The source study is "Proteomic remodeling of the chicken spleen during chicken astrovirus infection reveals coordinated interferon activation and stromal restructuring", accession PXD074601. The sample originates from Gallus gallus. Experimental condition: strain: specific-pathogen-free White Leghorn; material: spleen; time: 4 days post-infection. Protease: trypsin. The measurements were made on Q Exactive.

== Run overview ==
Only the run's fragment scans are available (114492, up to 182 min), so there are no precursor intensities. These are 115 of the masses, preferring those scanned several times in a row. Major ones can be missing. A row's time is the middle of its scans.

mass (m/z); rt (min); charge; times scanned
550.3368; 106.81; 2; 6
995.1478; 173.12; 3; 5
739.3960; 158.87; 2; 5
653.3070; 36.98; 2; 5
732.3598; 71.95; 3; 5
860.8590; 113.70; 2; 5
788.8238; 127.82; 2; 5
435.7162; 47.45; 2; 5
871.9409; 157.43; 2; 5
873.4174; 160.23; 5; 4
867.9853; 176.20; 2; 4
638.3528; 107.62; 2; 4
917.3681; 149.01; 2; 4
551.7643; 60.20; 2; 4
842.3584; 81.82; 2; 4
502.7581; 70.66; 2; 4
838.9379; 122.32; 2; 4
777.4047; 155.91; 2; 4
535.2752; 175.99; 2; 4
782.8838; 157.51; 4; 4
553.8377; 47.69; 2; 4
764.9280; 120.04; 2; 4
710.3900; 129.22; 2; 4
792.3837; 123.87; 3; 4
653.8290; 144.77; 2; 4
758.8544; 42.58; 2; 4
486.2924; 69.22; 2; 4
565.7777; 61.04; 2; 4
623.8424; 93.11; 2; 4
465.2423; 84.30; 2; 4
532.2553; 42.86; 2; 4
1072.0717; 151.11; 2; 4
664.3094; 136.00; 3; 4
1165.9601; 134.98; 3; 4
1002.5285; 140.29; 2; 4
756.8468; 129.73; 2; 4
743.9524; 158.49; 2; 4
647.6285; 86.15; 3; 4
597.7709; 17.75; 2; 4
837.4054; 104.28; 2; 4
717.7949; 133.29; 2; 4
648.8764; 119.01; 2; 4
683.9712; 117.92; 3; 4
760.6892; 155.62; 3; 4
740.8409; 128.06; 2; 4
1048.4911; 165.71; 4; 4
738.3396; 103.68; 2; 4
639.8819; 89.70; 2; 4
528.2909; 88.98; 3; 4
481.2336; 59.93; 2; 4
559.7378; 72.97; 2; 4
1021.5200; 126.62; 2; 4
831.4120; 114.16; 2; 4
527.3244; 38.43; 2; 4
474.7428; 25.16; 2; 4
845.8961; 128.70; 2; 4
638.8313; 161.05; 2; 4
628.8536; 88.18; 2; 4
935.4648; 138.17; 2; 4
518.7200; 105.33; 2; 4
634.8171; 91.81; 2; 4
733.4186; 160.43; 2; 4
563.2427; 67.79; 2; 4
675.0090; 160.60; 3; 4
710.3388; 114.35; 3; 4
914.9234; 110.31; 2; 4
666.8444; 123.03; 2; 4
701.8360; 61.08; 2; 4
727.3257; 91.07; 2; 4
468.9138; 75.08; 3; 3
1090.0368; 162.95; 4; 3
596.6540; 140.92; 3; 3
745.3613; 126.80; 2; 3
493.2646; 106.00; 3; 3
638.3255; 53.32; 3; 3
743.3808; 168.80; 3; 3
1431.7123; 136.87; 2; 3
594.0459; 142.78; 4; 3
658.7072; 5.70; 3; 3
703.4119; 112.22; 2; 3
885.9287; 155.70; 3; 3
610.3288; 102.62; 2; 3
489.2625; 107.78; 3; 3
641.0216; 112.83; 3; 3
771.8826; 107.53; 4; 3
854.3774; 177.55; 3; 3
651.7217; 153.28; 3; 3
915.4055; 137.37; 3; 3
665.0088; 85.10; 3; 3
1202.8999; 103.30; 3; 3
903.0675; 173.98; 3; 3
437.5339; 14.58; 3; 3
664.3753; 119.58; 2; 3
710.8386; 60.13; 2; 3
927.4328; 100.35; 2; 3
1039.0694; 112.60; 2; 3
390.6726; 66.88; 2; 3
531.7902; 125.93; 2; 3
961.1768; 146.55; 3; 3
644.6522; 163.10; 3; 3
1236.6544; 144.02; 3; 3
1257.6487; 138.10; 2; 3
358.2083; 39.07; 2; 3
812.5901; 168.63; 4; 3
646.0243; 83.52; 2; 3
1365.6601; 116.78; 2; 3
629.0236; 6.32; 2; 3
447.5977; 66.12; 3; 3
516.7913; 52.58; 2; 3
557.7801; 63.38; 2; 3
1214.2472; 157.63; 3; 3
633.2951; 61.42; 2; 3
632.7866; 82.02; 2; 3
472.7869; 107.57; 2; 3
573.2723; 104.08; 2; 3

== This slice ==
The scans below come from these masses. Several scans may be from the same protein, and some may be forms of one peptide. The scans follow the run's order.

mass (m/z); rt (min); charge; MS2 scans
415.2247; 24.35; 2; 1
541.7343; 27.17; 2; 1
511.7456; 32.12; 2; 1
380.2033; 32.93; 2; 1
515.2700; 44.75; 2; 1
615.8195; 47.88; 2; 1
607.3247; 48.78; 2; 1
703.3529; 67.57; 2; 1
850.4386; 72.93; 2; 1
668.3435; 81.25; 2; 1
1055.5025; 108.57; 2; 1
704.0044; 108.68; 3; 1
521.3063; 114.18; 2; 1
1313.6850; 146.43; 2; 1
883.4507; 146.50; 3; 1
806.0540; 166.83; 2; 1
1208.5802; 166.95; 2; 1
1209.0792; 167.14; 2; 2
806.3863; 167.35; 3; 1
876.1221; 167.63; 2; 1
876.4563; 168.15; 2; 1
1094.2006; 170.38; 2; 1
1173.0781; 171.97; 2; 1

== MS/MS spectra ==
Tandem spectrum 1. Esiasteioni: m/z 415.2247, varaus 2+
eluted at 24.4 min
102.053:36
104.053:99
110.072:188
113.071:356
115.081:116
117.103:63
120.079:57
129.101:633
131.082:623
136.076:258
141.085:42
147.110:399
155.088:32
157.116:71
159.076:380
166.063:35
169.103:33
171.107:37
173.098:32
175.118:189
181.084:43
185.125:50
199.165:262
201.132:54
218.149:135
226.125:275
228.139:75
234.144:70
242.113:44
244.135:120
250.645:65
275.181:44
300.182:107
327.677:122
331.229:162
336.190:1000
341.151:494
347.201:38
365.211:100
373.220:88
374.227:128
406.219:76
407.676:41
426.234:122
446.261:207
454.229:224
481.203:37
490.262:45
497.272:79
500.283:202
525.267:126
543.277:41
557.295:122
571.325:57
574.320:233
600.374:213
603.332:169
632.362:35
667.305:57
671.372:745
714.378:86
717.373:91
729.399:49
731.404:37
Rank 1: GTPQDLAK - secure, 99%
Source protein: Talin-1 (TLN1, P54939)
Fragment annotation: y1-H2O = 129.101, a2 = 131.082, y1 = 147.110, b2 = 159.076, y2 = 218.149, y6-NH3 2+ = 327.677, y6 2+ = 336.190, prec-H2O 2+ = 406.219, y4 = 446.261, int(PQDL) = 454.229, b5-H2O = 481.203, int(PQDLA) = 525.267, y5-NH3 = 557.295, y5 = 574.320, y6 = 671.372

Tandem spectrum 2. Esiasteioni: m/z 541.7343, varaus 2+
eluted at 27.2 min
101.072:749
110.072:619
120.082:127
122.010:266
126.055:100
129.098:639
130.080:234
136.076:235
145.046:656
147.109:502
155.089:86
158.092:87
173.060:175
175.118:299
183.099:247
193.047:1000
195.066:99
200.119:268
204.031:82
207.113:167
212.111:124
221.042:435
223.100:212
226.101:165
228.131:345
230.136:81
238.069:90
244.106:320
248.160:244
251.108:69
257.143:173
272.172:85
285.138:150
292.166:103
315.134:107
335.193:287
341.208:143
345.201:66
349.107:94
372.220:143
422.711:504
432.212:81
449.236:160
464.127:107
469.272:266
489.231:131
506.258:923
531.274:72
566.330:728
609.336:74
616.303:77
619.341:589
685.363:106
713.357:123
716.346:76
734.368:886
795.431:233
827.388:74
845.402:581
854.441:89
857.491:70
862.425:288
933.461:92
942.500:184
Rank 1: C[Methylthio]AQDLGNSTK - secure, 99%
Source protein: Talin-1 (TLN1, P54939)
Fragment annotation: immonium Q = 101.072, a1 = 122.010, a2 = 193.047, b2 = 221.042, y2 = 248.160, y3 = 335.193, y8-H2O 2+ = 422.711, y4-NH3 = 432.212, y4 = 449.236, b4 = 464.127, y5-NH3 = 489.231, y5 = 506.258, y6 = 619.341, y7 = 734.368, y8-NH3 = 845.402, y8 = 862.425, y9 = 933.461

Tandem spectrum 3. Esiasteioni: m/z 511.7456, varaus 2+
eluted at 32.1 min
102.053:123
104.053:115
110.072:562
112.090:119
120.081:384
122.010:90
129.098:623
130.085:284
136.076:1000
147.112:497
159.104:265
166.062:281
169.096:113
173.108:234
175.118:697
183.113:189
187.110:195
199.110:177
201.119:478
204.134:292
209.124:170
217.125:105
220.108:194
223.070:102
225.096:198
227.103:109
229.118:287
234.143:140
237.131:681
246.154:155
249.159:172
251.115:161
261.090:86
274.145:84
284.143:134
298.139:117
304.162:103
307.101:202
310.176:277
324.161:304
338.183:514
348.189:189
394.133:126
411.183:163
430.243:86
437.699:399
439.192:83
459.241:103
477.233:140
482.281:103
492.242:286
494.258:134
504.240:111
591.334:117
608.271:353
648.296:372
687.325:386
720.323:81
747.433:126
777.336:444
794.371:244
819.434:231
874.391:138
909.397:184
Rank 1: LDSVMENSK - secure, 99%
Source protein: Talin-1 (TLN1, P54939)
Fragment annotation: immonium M = 104.053, y1-NH3 = 130.085, y1 = 147.112, b2 = 229.118, y2 = 234.143, b3-H2O = 298.139, y3 = 348.189, y4 = 477.233, y5 = 608.271, y7-NH3 = 777.336, y7 = 794.371, y8 = 909.397

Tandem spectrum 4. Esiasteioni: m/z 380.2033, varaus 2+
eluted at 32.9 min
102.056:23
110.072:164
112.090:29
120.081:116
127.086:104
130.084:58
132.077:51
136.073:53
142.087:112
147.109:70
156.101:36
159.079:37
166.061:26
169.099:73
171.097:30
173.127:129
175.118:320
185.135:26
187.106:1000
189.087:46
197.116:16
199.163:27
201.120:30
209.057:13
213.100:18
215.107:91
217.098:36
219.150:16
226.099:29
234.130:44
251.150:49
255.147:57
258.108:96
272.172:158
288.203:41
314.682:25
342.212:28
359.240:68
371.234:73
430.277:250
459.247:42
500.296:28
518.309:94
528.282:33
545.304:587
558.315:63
Rank 1: DVDAAIR - secure, 99%
Source protein: Talin-1 (TLN1, P54939)
Fragment annotation: y1 = 175.118, a2 = 187.106, int(DAA) = 258.108, y2 = 288.203, y3-NH3 = 342.212, y3 = 359.240, y4 = 430.277, y5-NH3 = 528.282, y5 = 545.304

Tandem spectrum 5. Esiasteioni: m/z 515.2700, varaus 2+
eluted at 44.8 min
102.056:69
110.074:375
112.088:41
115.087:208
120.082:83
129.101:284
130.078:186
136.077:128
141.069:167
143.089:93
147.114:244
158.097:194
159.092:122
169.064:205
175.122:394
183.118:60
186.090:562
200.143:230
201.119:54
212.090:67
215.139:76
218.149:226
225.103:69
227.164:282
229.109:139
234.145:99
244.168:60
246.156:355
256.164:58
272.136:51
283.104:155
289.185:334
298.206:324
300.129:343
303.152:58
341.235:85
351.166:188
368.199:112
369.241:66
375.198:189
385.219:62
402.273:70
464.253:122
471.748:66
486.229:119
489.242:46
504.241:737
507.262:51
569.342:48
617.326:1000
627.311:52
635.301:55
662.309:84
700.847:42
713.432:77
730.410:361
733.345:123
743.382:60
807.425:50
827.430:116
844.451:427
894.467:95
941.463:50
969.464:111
Rank 1: ANNLIEEAR - secure, 99%
Source protein: Talin-1 (TLN1, P54939)
Fragment annotation: immonium E = 102.056, immonium R-NH3 = 112.088, b2 = 186.090, y2 = 246.156, a3 = 272.136, b3-NH3 = 283.104, b3 = 300.129, y3 = 375.198, y4-H2O = 486.229, y4 = 504.241, y5 = 617.326, y6 = 730.410, y7-NH3 = 827.430, y7 = 844.451, y8-NH3 = 941.463

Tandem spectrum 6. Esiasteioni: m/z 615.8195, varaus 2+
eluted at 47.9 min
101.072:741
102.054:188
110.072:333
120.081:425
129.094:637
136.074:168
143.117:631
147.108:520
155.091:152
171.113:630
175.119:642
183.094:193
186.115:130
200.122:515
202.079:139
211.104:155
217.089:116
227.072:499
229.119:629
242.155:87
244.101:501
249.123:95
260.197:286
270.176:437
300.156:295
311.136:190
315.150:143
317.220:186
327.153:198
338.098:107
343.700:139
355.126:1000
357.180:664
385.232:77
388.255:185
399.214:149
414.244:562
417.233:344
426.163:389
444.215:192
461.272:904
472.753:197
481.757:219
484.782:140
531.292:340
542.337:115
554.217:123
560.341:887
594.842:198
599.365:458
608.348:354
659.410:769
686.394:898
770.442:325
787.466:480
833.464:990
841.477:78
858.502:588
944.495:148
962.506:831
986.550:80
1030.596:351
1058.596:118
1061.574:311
Rank 1: EDQAQVVSNLK - secure, 99%
Source protein: Talin-1 (TLN1, P54939)
Fragment annotation: immonium Q = 101.072, a1 = 102.054, y2 = 260.197, b3-H2O = 355.126, y7-H2O 2+ = 385.232, b4-H2O = 426.163, y4 = 461.272, y9-H2O 2+ = 484.782, b5-H2O = 554.217, y5 = 560.341, y6 = 659.410, y7-NH3 = 770.442, y7 = 787.466, y8-NH3 = 841.477, y8 = 858.502
Probable second peptide in the scan: GIVEFSGKPAAR (2+, m/z 616.34): b2 = 171.113, y1 = 175.119, y4 = 414.244, y5 = 542.337, y6 = 599.365, y7 = 686.394, y8 = 833.464, y9 = 962.506, y10 = 1061.574

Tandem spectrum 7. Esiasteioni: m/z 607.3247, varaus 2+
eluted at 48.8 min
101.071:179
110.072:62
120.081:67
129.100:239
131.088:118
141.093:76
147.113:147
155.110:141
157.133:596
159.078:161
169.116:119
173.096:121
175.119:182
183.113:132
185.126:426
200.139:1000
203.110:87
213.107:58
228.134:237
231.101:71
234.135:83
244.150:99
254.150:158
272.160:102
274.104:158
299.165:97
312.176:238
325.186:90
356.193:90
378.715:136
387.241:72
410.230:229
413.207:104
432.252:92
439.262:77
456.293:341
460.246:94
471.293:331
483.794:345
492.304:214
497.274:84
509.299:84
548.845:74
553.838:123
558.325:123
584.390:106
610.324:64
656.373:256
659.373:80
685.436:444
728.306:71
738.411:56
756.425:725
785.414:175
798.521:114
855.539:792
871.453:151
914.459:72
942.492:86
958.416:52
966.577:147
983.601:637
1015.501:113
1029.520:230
Rank 1: ALSADPTSPNLK - secure, 99%
Source protein: Talin-1 (TLN1, P54939)
Fragment annotation: y1 = 147.113, a2 = 157.133, b2 = 185.126, b3-H2O = 254.150, b3 = 272.160, int(SAD) = 274.104, b4-H2O = 325.186, y7 2+ = 378.715, y4 = 471.293, y5 = 558.325, int(PTSPNL) = 610.324, y6 = 659.373, y7-H2O = 738.411, y7 = 756.425, y8 = 871.453, y9 = 942.492, y10 = 1029.520
Probable second peptide in the scan: AETEEGPDVLR (2+, m/z 608.30): y1 = 175.119, y6 = 656.373, y7 = 785.414, y8 = 914.459, y9 = 1015.501

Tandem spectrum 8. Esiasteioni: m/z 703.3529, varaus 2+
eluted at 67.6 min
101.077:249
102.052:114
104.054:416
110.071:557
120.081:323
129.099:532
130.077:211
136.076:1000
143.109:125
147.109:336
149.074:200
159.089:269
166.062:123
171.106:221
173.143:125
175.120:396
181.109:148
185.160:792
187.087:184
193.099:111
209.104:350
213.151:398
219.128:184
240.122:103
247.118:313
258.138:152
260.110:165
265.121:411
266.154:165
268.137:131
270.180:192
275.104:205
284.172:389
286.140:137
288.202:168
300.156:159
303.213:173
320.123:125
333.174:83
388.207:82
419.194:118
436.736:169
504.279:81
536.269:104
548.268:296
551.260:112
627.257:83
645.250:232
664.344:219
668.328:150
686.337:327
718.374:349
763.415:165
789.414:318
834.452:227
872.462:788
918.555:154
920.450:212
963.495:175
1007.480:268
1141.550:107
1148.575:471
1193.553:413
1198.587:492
Rank 1: VLGESMAGISQN[Deamidated]AK - probable, 90%
Source protein: Talin-1 (TLN1, P54939)
Fragment annotation: immonium M = 104.054, b3 = 270.180, y3 = 333.174, y5 = 548.268, y7 = 718.374, y8 = 789.414, y9 = 920.450, y10 = 1007.480, y12 = 1193.553

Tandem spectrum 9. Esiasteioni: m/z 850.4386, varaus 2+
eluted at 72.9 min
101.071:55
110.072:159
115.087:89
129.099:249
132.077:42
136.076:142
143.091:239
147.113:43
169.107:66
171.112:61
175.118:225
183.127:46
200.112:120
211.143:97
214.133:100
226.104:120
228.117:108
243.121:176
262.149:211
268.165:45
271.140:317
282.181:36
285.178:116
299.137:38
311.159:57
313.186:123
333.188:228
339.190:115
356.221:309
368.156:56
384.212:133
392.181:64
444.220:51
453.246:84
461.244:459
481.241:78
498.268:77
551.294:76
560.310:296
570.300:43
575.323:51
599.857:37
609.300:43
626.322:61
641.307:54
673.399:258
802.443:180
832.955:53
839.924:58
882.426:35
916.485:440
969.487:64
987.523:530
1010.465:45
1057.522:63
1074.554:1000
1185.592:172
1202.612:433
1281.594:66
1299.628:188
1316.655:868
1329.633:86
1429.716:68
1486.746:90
Rank 1: AAAGLNQSANELVQASR - secure, 99%
Source protein: Talin-1 (TLN1, P54939)
Fragment annotation: immonium Q = 101.071, a2 = 115.087, int(GL) = 171.112, y1 = 175.118, y2 = 262.149, b4 = 271.140, int(AAGL) = 313.186, y3 = 333.188, y4-NH3 = 444.220, y4 = 461.244, b6-NH3 = 481.241, b6 = 498.268, y5 = 560.310, b7-NH3 = 609.300, b7 = 626.322, y6 = 673.399, y7 = 802.443, y8 = 916.485, y9 = 987.523, b11-NH3 = 1010.465, y10-NH3 = 1057.522, y10 = 1074.554, y11-NH3 = 1185.592, y11 = 1202.612, y12-NH3 = 1299.628, y12 = 1316.655, y14 = 1486.746

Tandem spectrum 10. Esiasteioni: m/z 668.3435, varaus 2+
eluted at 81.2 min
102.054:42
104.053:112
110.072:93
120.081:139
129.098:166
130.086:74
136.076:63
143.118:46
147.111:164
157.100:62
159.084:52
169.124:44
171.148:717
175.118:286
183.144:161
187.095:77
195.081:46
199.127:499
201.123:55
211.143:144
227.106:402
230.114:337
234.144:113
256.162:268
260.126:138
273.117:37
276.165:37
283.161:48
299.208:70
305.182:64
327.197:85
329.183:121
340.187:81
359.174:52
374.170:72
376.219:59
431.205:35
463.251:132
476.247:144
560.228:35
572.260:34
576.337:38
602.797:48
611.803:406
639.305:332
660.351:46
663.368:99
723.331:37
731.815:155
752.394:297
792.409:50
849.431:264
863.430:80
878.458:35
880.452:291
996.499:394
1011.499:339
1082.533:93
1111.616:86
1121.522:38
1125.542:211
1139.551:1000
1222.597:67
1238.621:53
Rank 1: LPEFGESISAASK - secure, 99%
Source protein: Talin-1 (TLN1, P54939)
Fragment annotation: immonium E = 102.054, immonium F = 120.081, y1-NH3 = 130.086, y1 = 147.111, b2 = 211.143, int(SAA) = 230.114, y2 = 234.144, y3 = 305.182, b3 = 340.187, int(PEF) = 374.170, y4 = 376.219, y5 = 463.251, y6 = 576.337, y12-H2O 2+ = 602.797, y12 2+ = 611.803, y7 = 663.368, y8 = 792.409, y9 = 849.431, y10 = 996.499, y11 = 1125.542, y12 = 1222.597

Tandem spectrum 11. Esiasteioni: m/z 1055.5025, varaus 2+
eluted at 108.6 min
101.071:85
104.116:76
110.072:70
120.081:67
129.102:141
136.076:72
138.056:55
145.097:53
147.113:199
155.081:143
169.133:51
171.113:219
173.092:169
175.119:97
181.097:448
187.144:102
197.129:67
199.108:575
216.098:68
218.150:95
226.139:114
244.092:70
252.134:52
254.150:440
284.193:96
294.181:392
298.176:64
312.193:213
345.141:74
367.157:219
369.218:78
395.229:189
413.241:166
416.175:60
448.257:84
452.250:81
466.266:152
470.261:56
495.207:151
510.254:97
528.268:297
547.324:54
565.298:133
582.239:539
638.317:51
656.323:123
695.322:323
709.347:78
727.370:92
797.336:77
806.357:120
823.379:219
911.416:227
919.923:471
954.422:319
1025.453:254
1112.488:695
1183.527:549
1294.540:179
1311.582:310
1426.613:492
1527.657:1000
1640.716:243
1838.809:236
Rank 1: ATVPTITDQASAMQLSQC[Methylthio]AK - secure, 99%
Source protein: Talin-1 (TLN1, P54939)
Fragment annotation: immonium Q = 101.071, y1-H2O = 129.102, a2 = 145.097, y1 = 147.113, b2-H2O = 155.081, int(VP-CO) = 169.133, int(PT-CO) = 171.113, b2 = 173.092, int(PT-H2O) = 181.097, int(VP) = 197.129, int(PT) = 199.108, int(SQ) = 216.098, y2 = 218.150, int(DQ) = 244.092, b3-H2O = 254.150, int(PTI-H2O) = 294.181, int(TVP) = 298.176, int(PTI) = 312.193, int(TDQ) = 345.141, b4 = 369.218, int(PTIT) = 413.241, int(TDQA) = 416.175, b5-H2O = 452.250, b5 = 470.261, y4 = 495.207, int(PTITD) = 528.268, y5 = 582.239, int(PTITDQ) = 656.323, y6 = 695.322, y7-NH3 = 806.357, y7 = 823.379, y17-NH3 2+ = 911.416, y17 2+ = 919.923, y8 = 954.422, y9 = 1025.453, y10 = 1112.488, y11 = 1183.527, y12 = 1311.582, y13 = 1426.613, y14 = 1527.657

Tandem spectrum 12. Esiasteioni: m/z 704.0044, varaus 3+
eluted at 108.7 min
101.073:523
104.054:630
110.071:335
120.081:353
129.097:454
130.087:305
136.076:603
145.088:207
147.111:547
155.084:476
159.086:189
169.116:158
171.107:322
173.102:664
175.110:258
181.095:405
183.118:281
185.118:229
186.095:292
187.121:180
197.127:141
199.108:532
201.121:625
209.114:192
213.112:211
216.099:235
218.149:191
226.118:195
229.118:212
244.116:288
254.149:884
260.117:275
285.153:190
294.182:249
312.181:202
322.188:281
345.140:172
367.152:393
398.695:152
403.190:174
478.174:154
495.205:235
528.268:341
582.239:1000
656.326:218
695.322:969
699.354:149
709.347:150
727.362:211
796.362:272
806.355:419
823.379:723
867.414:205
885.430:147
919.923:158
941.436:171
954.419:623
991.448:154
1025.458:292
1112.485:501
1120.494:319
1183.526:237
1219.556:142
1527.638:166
The same neutral mass as scan 11, in a different charge state and at about the same time. The peaks in common include that scan's y6, y7, y8, y9, y10, y11, y14 and y17 2+.
Rank 1: ATVPTITDQASAMQLSQC[Methylthio]AK - secure, 99%
Source protein: Talin-1 (TLN1, P54939)
Fragment annotation: immonium M = 104.054, y1-NH3 = 130.087, y1 = 147.111, b2-H2O = 155.084, int(PT-H2O) = 181.095, int(VP) = 197.127, int(PT) = 199.108, y2-NH3 = 201.121, int(SQ) = 216.099, y2 = 218.149, b3-H2O = 254.149, int(TDQ) = 345.140, y3 = 367.152, y7-H2O 2+ = 403.190, y4-NH3 = 478.174, y4 = 495.205, int(PTITD) = 528.268, y5 = 582.239, int(PTITDQ) = 656.326, y6 = 695.322, y7-NH3 = 806.355, y7 = 823.379, y17 2+ = 919.923, y8 = 954.419, y9 = 1025.458, y10 = 1112.485, y11 = 1183.526, y14 = 1527.638
Probable second peptide in the scan: NAVEEYVYDFR (2+, m/z 702.83): b3 = 285.153, y2 = 322.188, y7 = 991.448, y8 = 1120.494, y9 = 1219.556

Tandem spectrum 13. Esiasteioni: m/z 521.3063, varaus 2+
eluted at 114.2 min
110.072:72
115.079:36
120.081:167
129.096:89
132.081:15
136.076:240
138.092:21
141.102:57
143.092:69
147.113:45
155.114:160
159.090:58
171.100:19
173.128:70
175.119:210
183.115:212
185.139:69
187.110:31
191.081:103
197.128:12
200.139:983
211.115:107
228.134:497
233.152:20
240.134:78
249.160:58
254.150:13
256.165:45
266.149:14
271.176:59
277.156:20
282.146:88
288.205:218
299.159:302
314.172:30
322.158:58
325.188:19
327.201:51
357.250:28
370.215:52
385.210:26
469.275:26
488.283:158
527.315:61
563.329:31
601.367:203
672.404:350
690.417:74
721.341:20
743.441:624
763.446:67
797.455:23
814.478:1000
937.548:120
Rank 1: NLAAALAELR - secure, 99%
Source protein: Talin-1 (TLN1, P54939)
Fragment annotation: y1 = 175.119, a2 = 200.139, b2 = 228.134, int(LAA) = 256.165, a3 = 271.176, b3-NH3 = 282.146, y2 = 288.205, int(LAE) = 314.172, int(LAAA) = 327.201, int(ALAE) = 385.210, y4 = 488.283, y5 = 601.367, y6 = 672.404, y7 = 743.441, y8-NH3 = 797.455, y8 = 814.478

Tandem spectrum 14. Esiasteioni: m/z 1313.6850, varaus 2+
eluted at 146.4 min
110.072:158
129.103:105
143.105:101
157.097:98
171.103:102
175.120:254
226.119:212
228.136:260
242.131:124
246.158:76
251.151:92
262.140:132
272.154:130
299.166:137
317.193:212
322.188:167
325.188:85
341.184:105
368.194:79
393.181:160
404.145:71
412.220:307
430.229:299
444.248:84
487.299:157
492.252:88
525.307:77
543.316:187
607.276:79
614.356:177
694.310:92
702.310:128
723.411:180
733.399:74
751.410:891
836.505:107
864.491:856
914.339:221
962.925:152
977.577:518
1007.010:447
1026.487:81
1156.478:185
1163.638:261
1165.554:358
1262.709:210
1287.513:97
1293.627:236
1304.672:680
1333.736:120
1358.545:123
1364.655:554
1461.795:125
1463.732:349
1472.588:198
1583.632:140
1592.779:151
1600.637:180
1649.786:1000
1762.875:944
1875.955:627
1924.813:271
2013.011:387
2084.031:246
Rank 1: AVTSAIAHLLGEVAQGNENYTGIAAR - secure, 99%
Source protein: Talin-1 (TLN1, P54939)
Fragment annotation: immonium H = 110.072, y1 = 175.120, y2 = 246.158, int(HL) = 251.151, y3 = 317.193, int(IAH) = 322.188, b4-H2O = 341.184, b5-H2O = 412.220, b5 = 430.229, y5 = 487.299, b6-H2O = 525.307, b6 = 543.316, b7 = 614.356, a8 = 723.411, b8-H2O = 733.399, b8 = 751.410, b9 = 864.491, b10 = 977.577, y19 2+ = 1007.010, b12 = 1163.638, y11 = 1165.554, b13 = 1262.709, y12 = 1293.627, prec-H2O 2+ = 1304.672, b14 = 1333.736, y13 = 1364.655, b15 = 1461.795, y14 = 1463.732, y15 = 1592.779, y16 = 1649.786, y17 = 1762.875, b19 = 1875.955, y19 = 2013.011, y20 = 2084.031

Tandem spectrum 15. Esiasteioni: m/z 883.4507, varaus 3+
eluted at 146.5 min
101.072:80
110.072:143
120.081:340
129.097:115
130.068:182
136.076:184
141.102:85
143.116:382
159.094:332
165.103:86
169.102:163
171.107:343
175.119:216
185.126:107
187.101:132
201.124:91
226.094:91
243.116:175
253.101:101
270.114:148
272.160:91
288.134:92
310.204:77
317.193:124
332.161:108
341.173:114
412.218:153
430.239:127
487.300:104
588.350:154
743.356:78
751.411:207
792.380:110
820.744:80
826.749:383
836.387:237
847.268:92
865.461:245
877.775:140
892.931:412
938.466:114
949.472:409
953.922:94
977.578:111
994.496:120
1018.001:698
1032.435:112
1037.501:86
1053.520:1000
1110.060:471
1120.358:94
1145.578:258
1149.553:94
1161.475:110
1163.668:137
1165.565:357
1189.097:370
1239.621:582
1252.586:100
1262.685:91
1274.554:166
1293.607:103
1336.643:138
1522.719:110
Compared with scan 14, the neutral mass is about 21.97 Da heavier. The peaks in common include scan 14's b8, b10, y1, y3, y5, y11 and y12. Shifted by that mass, divided by the ion's charge: that scan's y19 2+ to 1018.001.
Rank 1: AVTSAIAHLLGEVAQGNENYTGIAAR plus a sodium ion in place of a proton (+21.982 Da), site not determined - probable, 90%
Source protein: Talin-1 (TLN1, P54939)
Fragment annotation: immonium Q = 101.072, immonium H = 110.072, immonium Y = 136.076, a2 = 143.116, y1 = 175.119, int(AI) = 185.126, int(VT) = 201.124, b3 = 272.160, y3 = 317.193, b5-H2O = 412.218, y5 = 487.300, y6 = 588.350, b8 = 751.411, y24 3+ = 826.749, y16 2+ = 836.387, y8 = 865.461, prec-NH3 3+ = 877.775, y17 2+ = 892.931, b19 2+ = 949.472, b10 = 977.578, y9 = 994.496, y19 2+ = 1018.001, y20 2+ = 1053.520, y22 2+ = 1145.578, y11 = 1165.565, y23 2+ = 1189.097, y24 2+ = 1239.621, y12 = 1293.607

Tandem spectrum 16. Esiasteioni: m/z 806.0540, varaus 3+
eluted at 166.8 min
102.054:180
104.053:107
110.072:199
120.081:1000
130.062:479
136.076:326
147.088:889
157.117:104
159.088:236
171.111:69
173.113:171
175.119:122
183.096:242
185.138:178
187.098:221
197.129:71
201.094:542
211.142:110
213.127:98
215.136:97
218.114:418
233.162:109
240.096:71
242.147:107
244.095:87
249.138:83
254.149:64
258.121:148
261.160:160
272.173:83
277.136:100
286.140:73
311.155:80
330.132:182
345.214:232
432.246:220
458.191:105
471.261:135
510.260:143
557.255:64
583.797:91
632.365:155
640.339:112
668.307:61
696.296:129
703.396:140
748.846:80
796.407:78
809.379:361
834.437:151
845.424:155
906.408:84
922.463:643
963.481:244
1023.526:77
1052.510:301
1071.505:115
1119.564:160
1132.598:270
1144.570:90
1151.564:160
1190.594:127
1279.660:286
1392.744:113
Rank 1: FGQDFNEFLQAGVEMASLSPTK - probable, 90%
Source protein: Talin-1 (TLN1, P54939)
Fragment annotation: immonium E = 102.054, immonium M = 104.053, immonium F = 120.081, y3 2+ = 173.113, int(GVE) = 286.140, y3 = 345.214, y4 = 432.246, y6 = 632.365, y7 = 703.396, y8 = 834.437, y16-H2O 2+ = 845.424, y9 = 963.481, y11 = 1119.564, y12 = 1190.594

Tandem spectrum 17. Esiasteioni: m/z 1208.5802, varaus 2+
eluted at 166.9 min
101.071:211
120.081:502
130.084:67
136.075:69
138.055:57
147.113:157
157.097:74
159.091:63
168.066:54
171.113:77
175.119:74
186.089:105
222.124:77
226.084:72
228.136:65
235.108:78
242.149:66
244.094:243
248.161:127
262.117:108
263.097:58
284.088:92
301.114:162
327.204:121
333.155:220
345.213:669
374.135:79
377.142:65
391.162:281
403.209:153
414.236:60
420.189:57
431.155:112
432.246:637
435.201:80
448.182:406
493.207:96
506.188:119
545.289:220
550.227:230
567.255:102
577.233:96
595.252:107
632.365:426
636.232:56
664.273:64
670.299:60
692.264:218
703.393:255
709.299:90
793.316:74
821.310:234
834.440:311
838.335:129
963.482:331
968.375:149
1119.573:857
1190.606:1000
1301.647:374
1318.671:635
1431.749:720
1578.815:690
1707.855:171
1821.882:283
Same neutral mass as scan 16, at another charge and at about the same time. The peaks in common include scan 16's y3, y4, y6, y7, y8, y9, y11 and y12.
Rank 1: FGQDFNEFLQAGVEMASLSPTK - secure, 99%
Source protein: Talin-1 (TLN1, P54939)
Fragment annotation: immonium Q = 101.071, immonium F = 120.081, y1-NH3 = 130.084, y1 = 147.113, int(GV) = 157.097, int(AGV) = 228.136, int(LQ) = 242.149, int(QD) = 244.094, y2 = 248.161, int(FN) = 262.117, int(GQD) = 301.114, y3-H2O = 327.204, b3 = 333.155, y3 = 345.213, int(DFN) = 377.142, int(QDF) = 391.162, y4-H2O = 414.236, a4 = 420.189, b4-NH3 = 431.155, y4 = 432.246, b4 = 448.182, int(DFNE) = 506.188, a5 = 567.255, b5-H2O = 577.233, b5 = 595.252, y6 = 632.365, b6-NH3 = 692.264, y7 = 703.393, b6 = 709.299, b7-NH3 = 821.310, y8 = 834.440, b7 = 838.335, y9 = 963.482, b8-NH3 = 968.375, y11 = 1119.573, y12 = 1190.606, y13-NH3 = 1301.647, y13 = 1318.671, y14 = 1431.749, y15 = 1578.815, y16 = 1707.855

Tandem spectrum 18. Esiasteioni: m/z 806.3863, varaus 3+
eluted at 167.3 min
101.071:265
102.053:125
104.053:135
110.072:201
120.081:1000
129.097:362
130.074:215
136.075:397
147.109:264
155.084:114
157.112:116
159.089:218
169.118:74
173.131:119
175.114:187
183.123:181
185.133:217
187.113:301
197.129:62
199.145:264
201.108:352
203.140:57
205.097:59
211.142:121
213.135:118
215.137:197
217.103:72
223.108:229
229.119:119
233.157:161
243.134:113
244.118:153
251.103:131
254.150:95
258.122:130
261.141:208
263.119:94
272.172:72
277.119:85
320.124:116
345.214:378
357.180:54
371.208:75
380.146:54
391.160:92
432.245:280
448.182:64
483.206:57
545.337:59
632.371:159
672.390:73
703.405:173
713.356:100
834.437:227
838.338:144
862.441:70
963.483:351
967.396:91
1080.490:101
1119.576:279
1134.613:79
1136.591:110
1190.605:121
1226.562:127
Rank 1: FGQDFNEFLQAGVEMASLSPTK isolated at M+1 - probable, 95%
Source protein: Talin-1 (TLN1, P54939)
Fragment annotation: immonium Q = 101.071, immonium M = 104.053, immonium F = 120.081, b2 = 205.097, y3 = 345.214, int(AGVE) = 357.180, int(QDF) = 391.160, y4 = 432.245, b4 = 448.182, y5 = 545.337, y6 = 632.371, y7 = 703.405, y8 = 834.437, b7 = 838.338, y9 = 963.483, b8-H2O = 967.396, b9-H2O = 1080.490, y11 = 1119.576, y12 = 1190.605, b10 = 1226.562

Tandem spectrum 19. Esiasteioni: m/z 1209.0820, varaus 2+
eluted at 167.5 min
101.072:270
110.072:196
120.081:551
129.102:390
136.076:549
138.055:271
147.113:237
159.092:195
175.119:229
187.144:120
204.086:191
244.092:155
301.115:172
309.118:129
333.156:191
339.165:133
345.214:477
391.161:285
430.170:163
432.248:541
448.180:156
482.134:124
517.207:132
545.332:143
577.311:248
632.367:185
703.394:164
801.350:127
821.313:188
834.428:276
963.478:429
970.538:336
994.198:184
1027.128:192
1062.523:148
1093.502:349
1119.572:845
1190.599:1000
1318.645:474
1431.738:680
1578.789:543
Rank 1: FGQDFNEFLQAGVEMASLSPTK isolated at M+1 - secure, 98%
Source protein: Talin-1 (TLN1, P54939)
Fragment annotation: immonium Q = 101.072, immonium F = 120.081, y1-H2O = 129.102, y1 = 147.113, int(QD) = 244.092, int(GQD) = 301.115, b3 = 333.156, y3 = 345.214, int(QDF) = 391.161, b4-H2O = 430.170, y4 = 432.248, b4 = 448.180, y5 = 545.332, y6 = 632.367, y7 = 703.394, b7-NH3 = 821.313, y8 = 834.428, y9 = 963.478, y11 = 1119.572, y12 = 1190.599, y13 = 1318.645, y14 = 1431.738, y15 = 1578.789

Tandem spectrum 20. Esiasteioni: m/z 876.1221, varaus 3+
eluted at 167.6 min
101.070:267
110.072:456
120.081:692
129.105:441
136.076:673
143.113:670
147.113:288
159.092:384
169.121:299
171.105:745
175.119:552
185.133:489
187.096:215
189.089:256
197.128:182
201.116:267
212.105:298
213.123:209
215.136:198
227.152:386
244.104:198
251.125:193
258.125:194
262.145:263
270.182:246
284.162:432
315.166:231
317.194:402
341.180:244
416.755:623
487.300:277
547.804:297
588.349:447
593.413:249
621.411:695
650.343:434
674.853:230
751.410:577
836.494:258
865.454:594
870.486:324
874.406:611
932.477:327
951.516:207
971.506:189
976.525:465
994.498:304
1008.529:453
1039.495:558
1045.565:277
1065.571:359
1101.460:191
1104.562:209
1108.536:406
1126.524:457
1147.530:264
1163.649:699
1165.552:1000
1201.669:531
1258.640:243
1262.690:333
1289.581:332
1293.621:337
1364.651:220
The same neutral mass as scan 14, in a different charge state, but 21 min later. The peaks in common include scan 14's b8, b12, y1, y3, y5, y11, y12 and y13.
Rank 1: AVTSAIAHLLGEVAQGNENYTGIAAR - probable, 90%
Source protein: Talin-1 (TLN1, P54939)
Fragment annotation: immonium Q = 101.070, immonium H = 110.072, immonium Y = 136.076, y1 = 175.119, y3 = 317.194, b4-H2O = 341.180, y5 = 487.300, y6 = 588.349, b8 = 751.410, y8 = 865.454, y9 = 994.498, y10 = 1108.536, b12 = 1163.649, y11 = 1165.552, y12 = 1293.621, y13 = 1364.651

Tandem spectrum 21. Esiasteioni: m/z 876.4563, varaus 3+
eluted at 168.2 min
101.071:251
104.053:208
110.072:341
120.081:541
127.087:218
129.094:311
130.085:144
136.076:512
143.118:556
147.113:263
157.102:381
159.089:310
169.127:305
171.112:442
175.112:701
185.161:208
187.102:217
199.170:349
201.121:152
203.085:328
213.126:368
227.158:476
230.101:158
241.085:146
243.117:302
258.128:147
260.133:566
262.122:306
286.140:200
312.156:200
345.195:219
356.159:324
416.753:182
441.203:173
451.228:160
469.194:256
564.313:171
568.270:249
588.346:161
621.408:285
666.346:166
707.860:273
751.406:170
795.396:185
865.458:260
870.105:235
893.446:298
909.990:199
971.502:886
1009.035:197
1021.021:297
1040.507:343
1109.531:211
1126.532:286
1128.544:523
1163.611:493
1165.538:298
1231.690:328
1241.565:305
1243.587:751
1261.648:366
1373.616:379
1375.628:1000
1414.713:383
Rank 1: AVTSAIAHLLGEVAQGNENYTGIAAR isolated at M+1 - uncertain, 55%
Source protein: Talin-1 (TLN1, P54939), if the peptide is right
Fragment annotation: immonium Q = 101.071, immonium H = 110.072, immonium Y = 136.076, a2 = 143.118, b2 = 171.112, y6 = 588.346, b8 = 751.406, y8 = 865.458

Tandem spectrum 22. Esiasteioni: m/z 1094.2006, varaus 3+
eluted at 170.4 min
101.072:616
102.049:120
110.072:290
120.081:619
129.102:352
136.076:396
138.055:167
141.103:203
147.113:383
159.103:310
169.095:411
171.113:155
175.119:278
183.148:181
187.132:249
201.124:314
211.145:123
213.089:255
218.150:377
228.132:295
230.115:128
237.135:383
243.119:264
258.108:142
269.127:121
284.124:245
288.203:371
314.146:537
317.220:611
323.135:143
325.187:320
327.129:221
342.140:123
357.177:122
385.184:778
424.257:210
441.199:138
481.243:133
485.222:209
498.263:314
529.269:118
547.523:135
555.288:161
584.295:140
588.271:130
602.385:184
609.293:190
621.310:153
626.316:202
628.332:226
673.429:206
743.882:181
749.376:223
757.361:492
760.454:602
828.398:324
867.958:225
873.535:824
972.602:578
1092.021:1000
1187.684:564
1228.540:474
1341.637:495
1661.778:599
Rank 1: ANQAIQMAC[Methylthio]QNLVDPAC[Methylthio]TQSQVLSAATIVAK isolated at M+1 - probable, 95%
Source protein: Talin-1 (TLN1, P54939)
Fragment annotation: y1-H2O = 129.102, y1 = 147.113, y2-NH3 = 201.124, y2 = 218.150, int(SAA) = 230.115, int(DPA) = 284.124, b3 = 314.146, y3 = 317.220, b4 = 385.184, b5-NH3 = 481.243, b5 = 498.263, y6 = 602.385, b6-NH3 = 609.293, b6 = 626.316, y7 = 673.429, b7 = 757.361, y8 = 760.454, b8 = 828.398, y9 = 873.535, y10 = 972.602, y12 = 1187.684

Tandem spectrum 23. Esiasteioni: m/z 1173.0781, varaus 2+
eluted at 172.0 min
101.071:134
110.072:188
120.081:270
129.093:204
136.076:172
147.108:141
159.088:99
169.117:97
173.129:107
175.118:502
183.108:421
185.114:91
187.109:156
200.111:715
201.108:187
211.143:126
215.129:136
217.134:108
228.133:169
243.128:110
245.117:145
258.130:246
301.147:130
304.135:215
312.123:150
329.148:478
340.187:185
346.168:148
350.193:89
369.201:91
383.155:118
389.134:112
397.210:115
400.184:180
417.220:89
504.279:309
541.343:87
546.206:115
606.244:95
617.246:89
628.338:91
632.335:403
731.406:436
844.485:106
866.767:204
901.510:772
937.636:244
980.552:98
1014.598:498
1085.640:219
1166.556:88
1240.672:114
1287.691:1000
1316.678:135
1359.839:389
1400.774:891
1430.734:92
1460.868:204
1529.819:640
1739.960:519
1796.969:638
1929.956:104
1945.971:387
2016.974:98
Rank 1: AQEAC[Methylthio]GPLEIDSALGLVQSLER - secure, 99%
Source protein: Talin-1 (TLN1, P54939)
Fragment annotation: immonium Q = 101.071, y1 = 175.118, int(PL) = 211.143, int(VQ) = 228.133, a3 = 301.147, b3-NH3 = 312.123, b3 = 329.148, int(PLE) = 340.187, b4-NH3 = 383.155, int(GPLE) = 397.210, b4 = 400.184, y4 = 504.279, y5 = 632.335, y6 = 731.406, y7 = 844.485, y8 = 901.510, y9 = 1014.598, y10 = 1085.640, y12 = 1287.691, y13 = 1400.774, y14 = 1529.819, y16 = 1739.960, y17 = 1796.969, y18 = 1945.971

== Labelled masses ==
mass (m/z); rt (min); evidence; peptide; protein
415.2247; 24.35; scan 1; GTPQDLAK; TLN1
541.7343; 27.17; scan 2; C[Methylthio]AQDLGNSTK; TLN1
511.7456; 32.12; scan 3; LDSVMENSK; TLN1
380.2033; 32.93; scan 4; DVDAAIR; TLN1
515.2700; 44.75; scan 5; ANNLIEEAR; TLN1
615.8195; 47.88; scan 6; EDQAQVVSNLK; TLN1
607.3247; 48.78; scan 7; ALSADPTSPNLK; TLN1
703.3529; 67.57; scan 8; VLGESMAGISQN[Deamidated]AK; TLN1
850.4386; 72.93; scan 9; AAAGLNQSANELVQASR; TLN1
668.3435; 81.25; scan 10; LPEFGESISAASK; TLN1
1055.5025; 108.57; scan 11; ATVPTITDQASAMQLSQC[Methylthio]AK; TLN1
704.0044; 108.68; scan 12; ATVPTITDQASAMQLSQC[Methylthio]AK; TLN1
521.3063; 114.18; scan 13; NLAAALAELR; TLN1
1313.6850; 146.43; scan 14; AVTSAIAHLLGEVAQGNENYTGIAAR; TLN1
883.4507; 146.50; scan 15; AVTSAIAHLLGEVAQGNENYTGIAAR + a sodium ion in place of a proton (+21.982 Da) (site open); TLN1
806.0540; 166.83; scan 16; FGQDFNEFLQAGVEMASLSPTK; TLN1
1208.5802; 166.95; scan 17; FGQDFNEFLQAGVEMASLSPTK; TLN1
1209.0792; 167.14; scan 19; FGQDFNEFLQAGVEMASLSPTK isolated at M+1; TLN1
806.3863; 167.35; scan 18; FGQDFNEFLQAGVEMASLSPTK isolated at M+1; TLN1
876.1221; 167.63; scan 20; AVTSAIAHLLGEVAQGNENYTGIAAR; TLN1
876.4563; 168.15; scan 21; AVTSAIAHLLGEVAQGNENYTGIAAR isolated at M+1 (uncertain); TLN1, if the peptide is right
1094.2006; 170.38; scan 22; ANQAIQMAC[Methylthio]QNLVDPAC[Methylthio]TQSQVLSAATIVAK isolated at M+1; TLN1
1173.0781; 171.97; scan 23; AQEAC[Methylthio]GPLEIDSALGLVQSLER; TLN1

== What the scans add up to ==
- Scans 1, 2, 3, 4, 5, 6, 7, 8, 9, 10, 11, 12, 13, 14, 15, 16, 17, 18, 19, 20, 22 and 23: 16 peptides of Talin-1 (TLN1, P54939). These scans cover residues 1005-1034, 1040-1061, 1086-1121, 1161-1169, 1207-1213, 1244-1268, 1273-1305, 1320-1331, 1392-1414, 1418-1430 and 1469-1499 of its 2541 residues. Scan 21 may belong here too.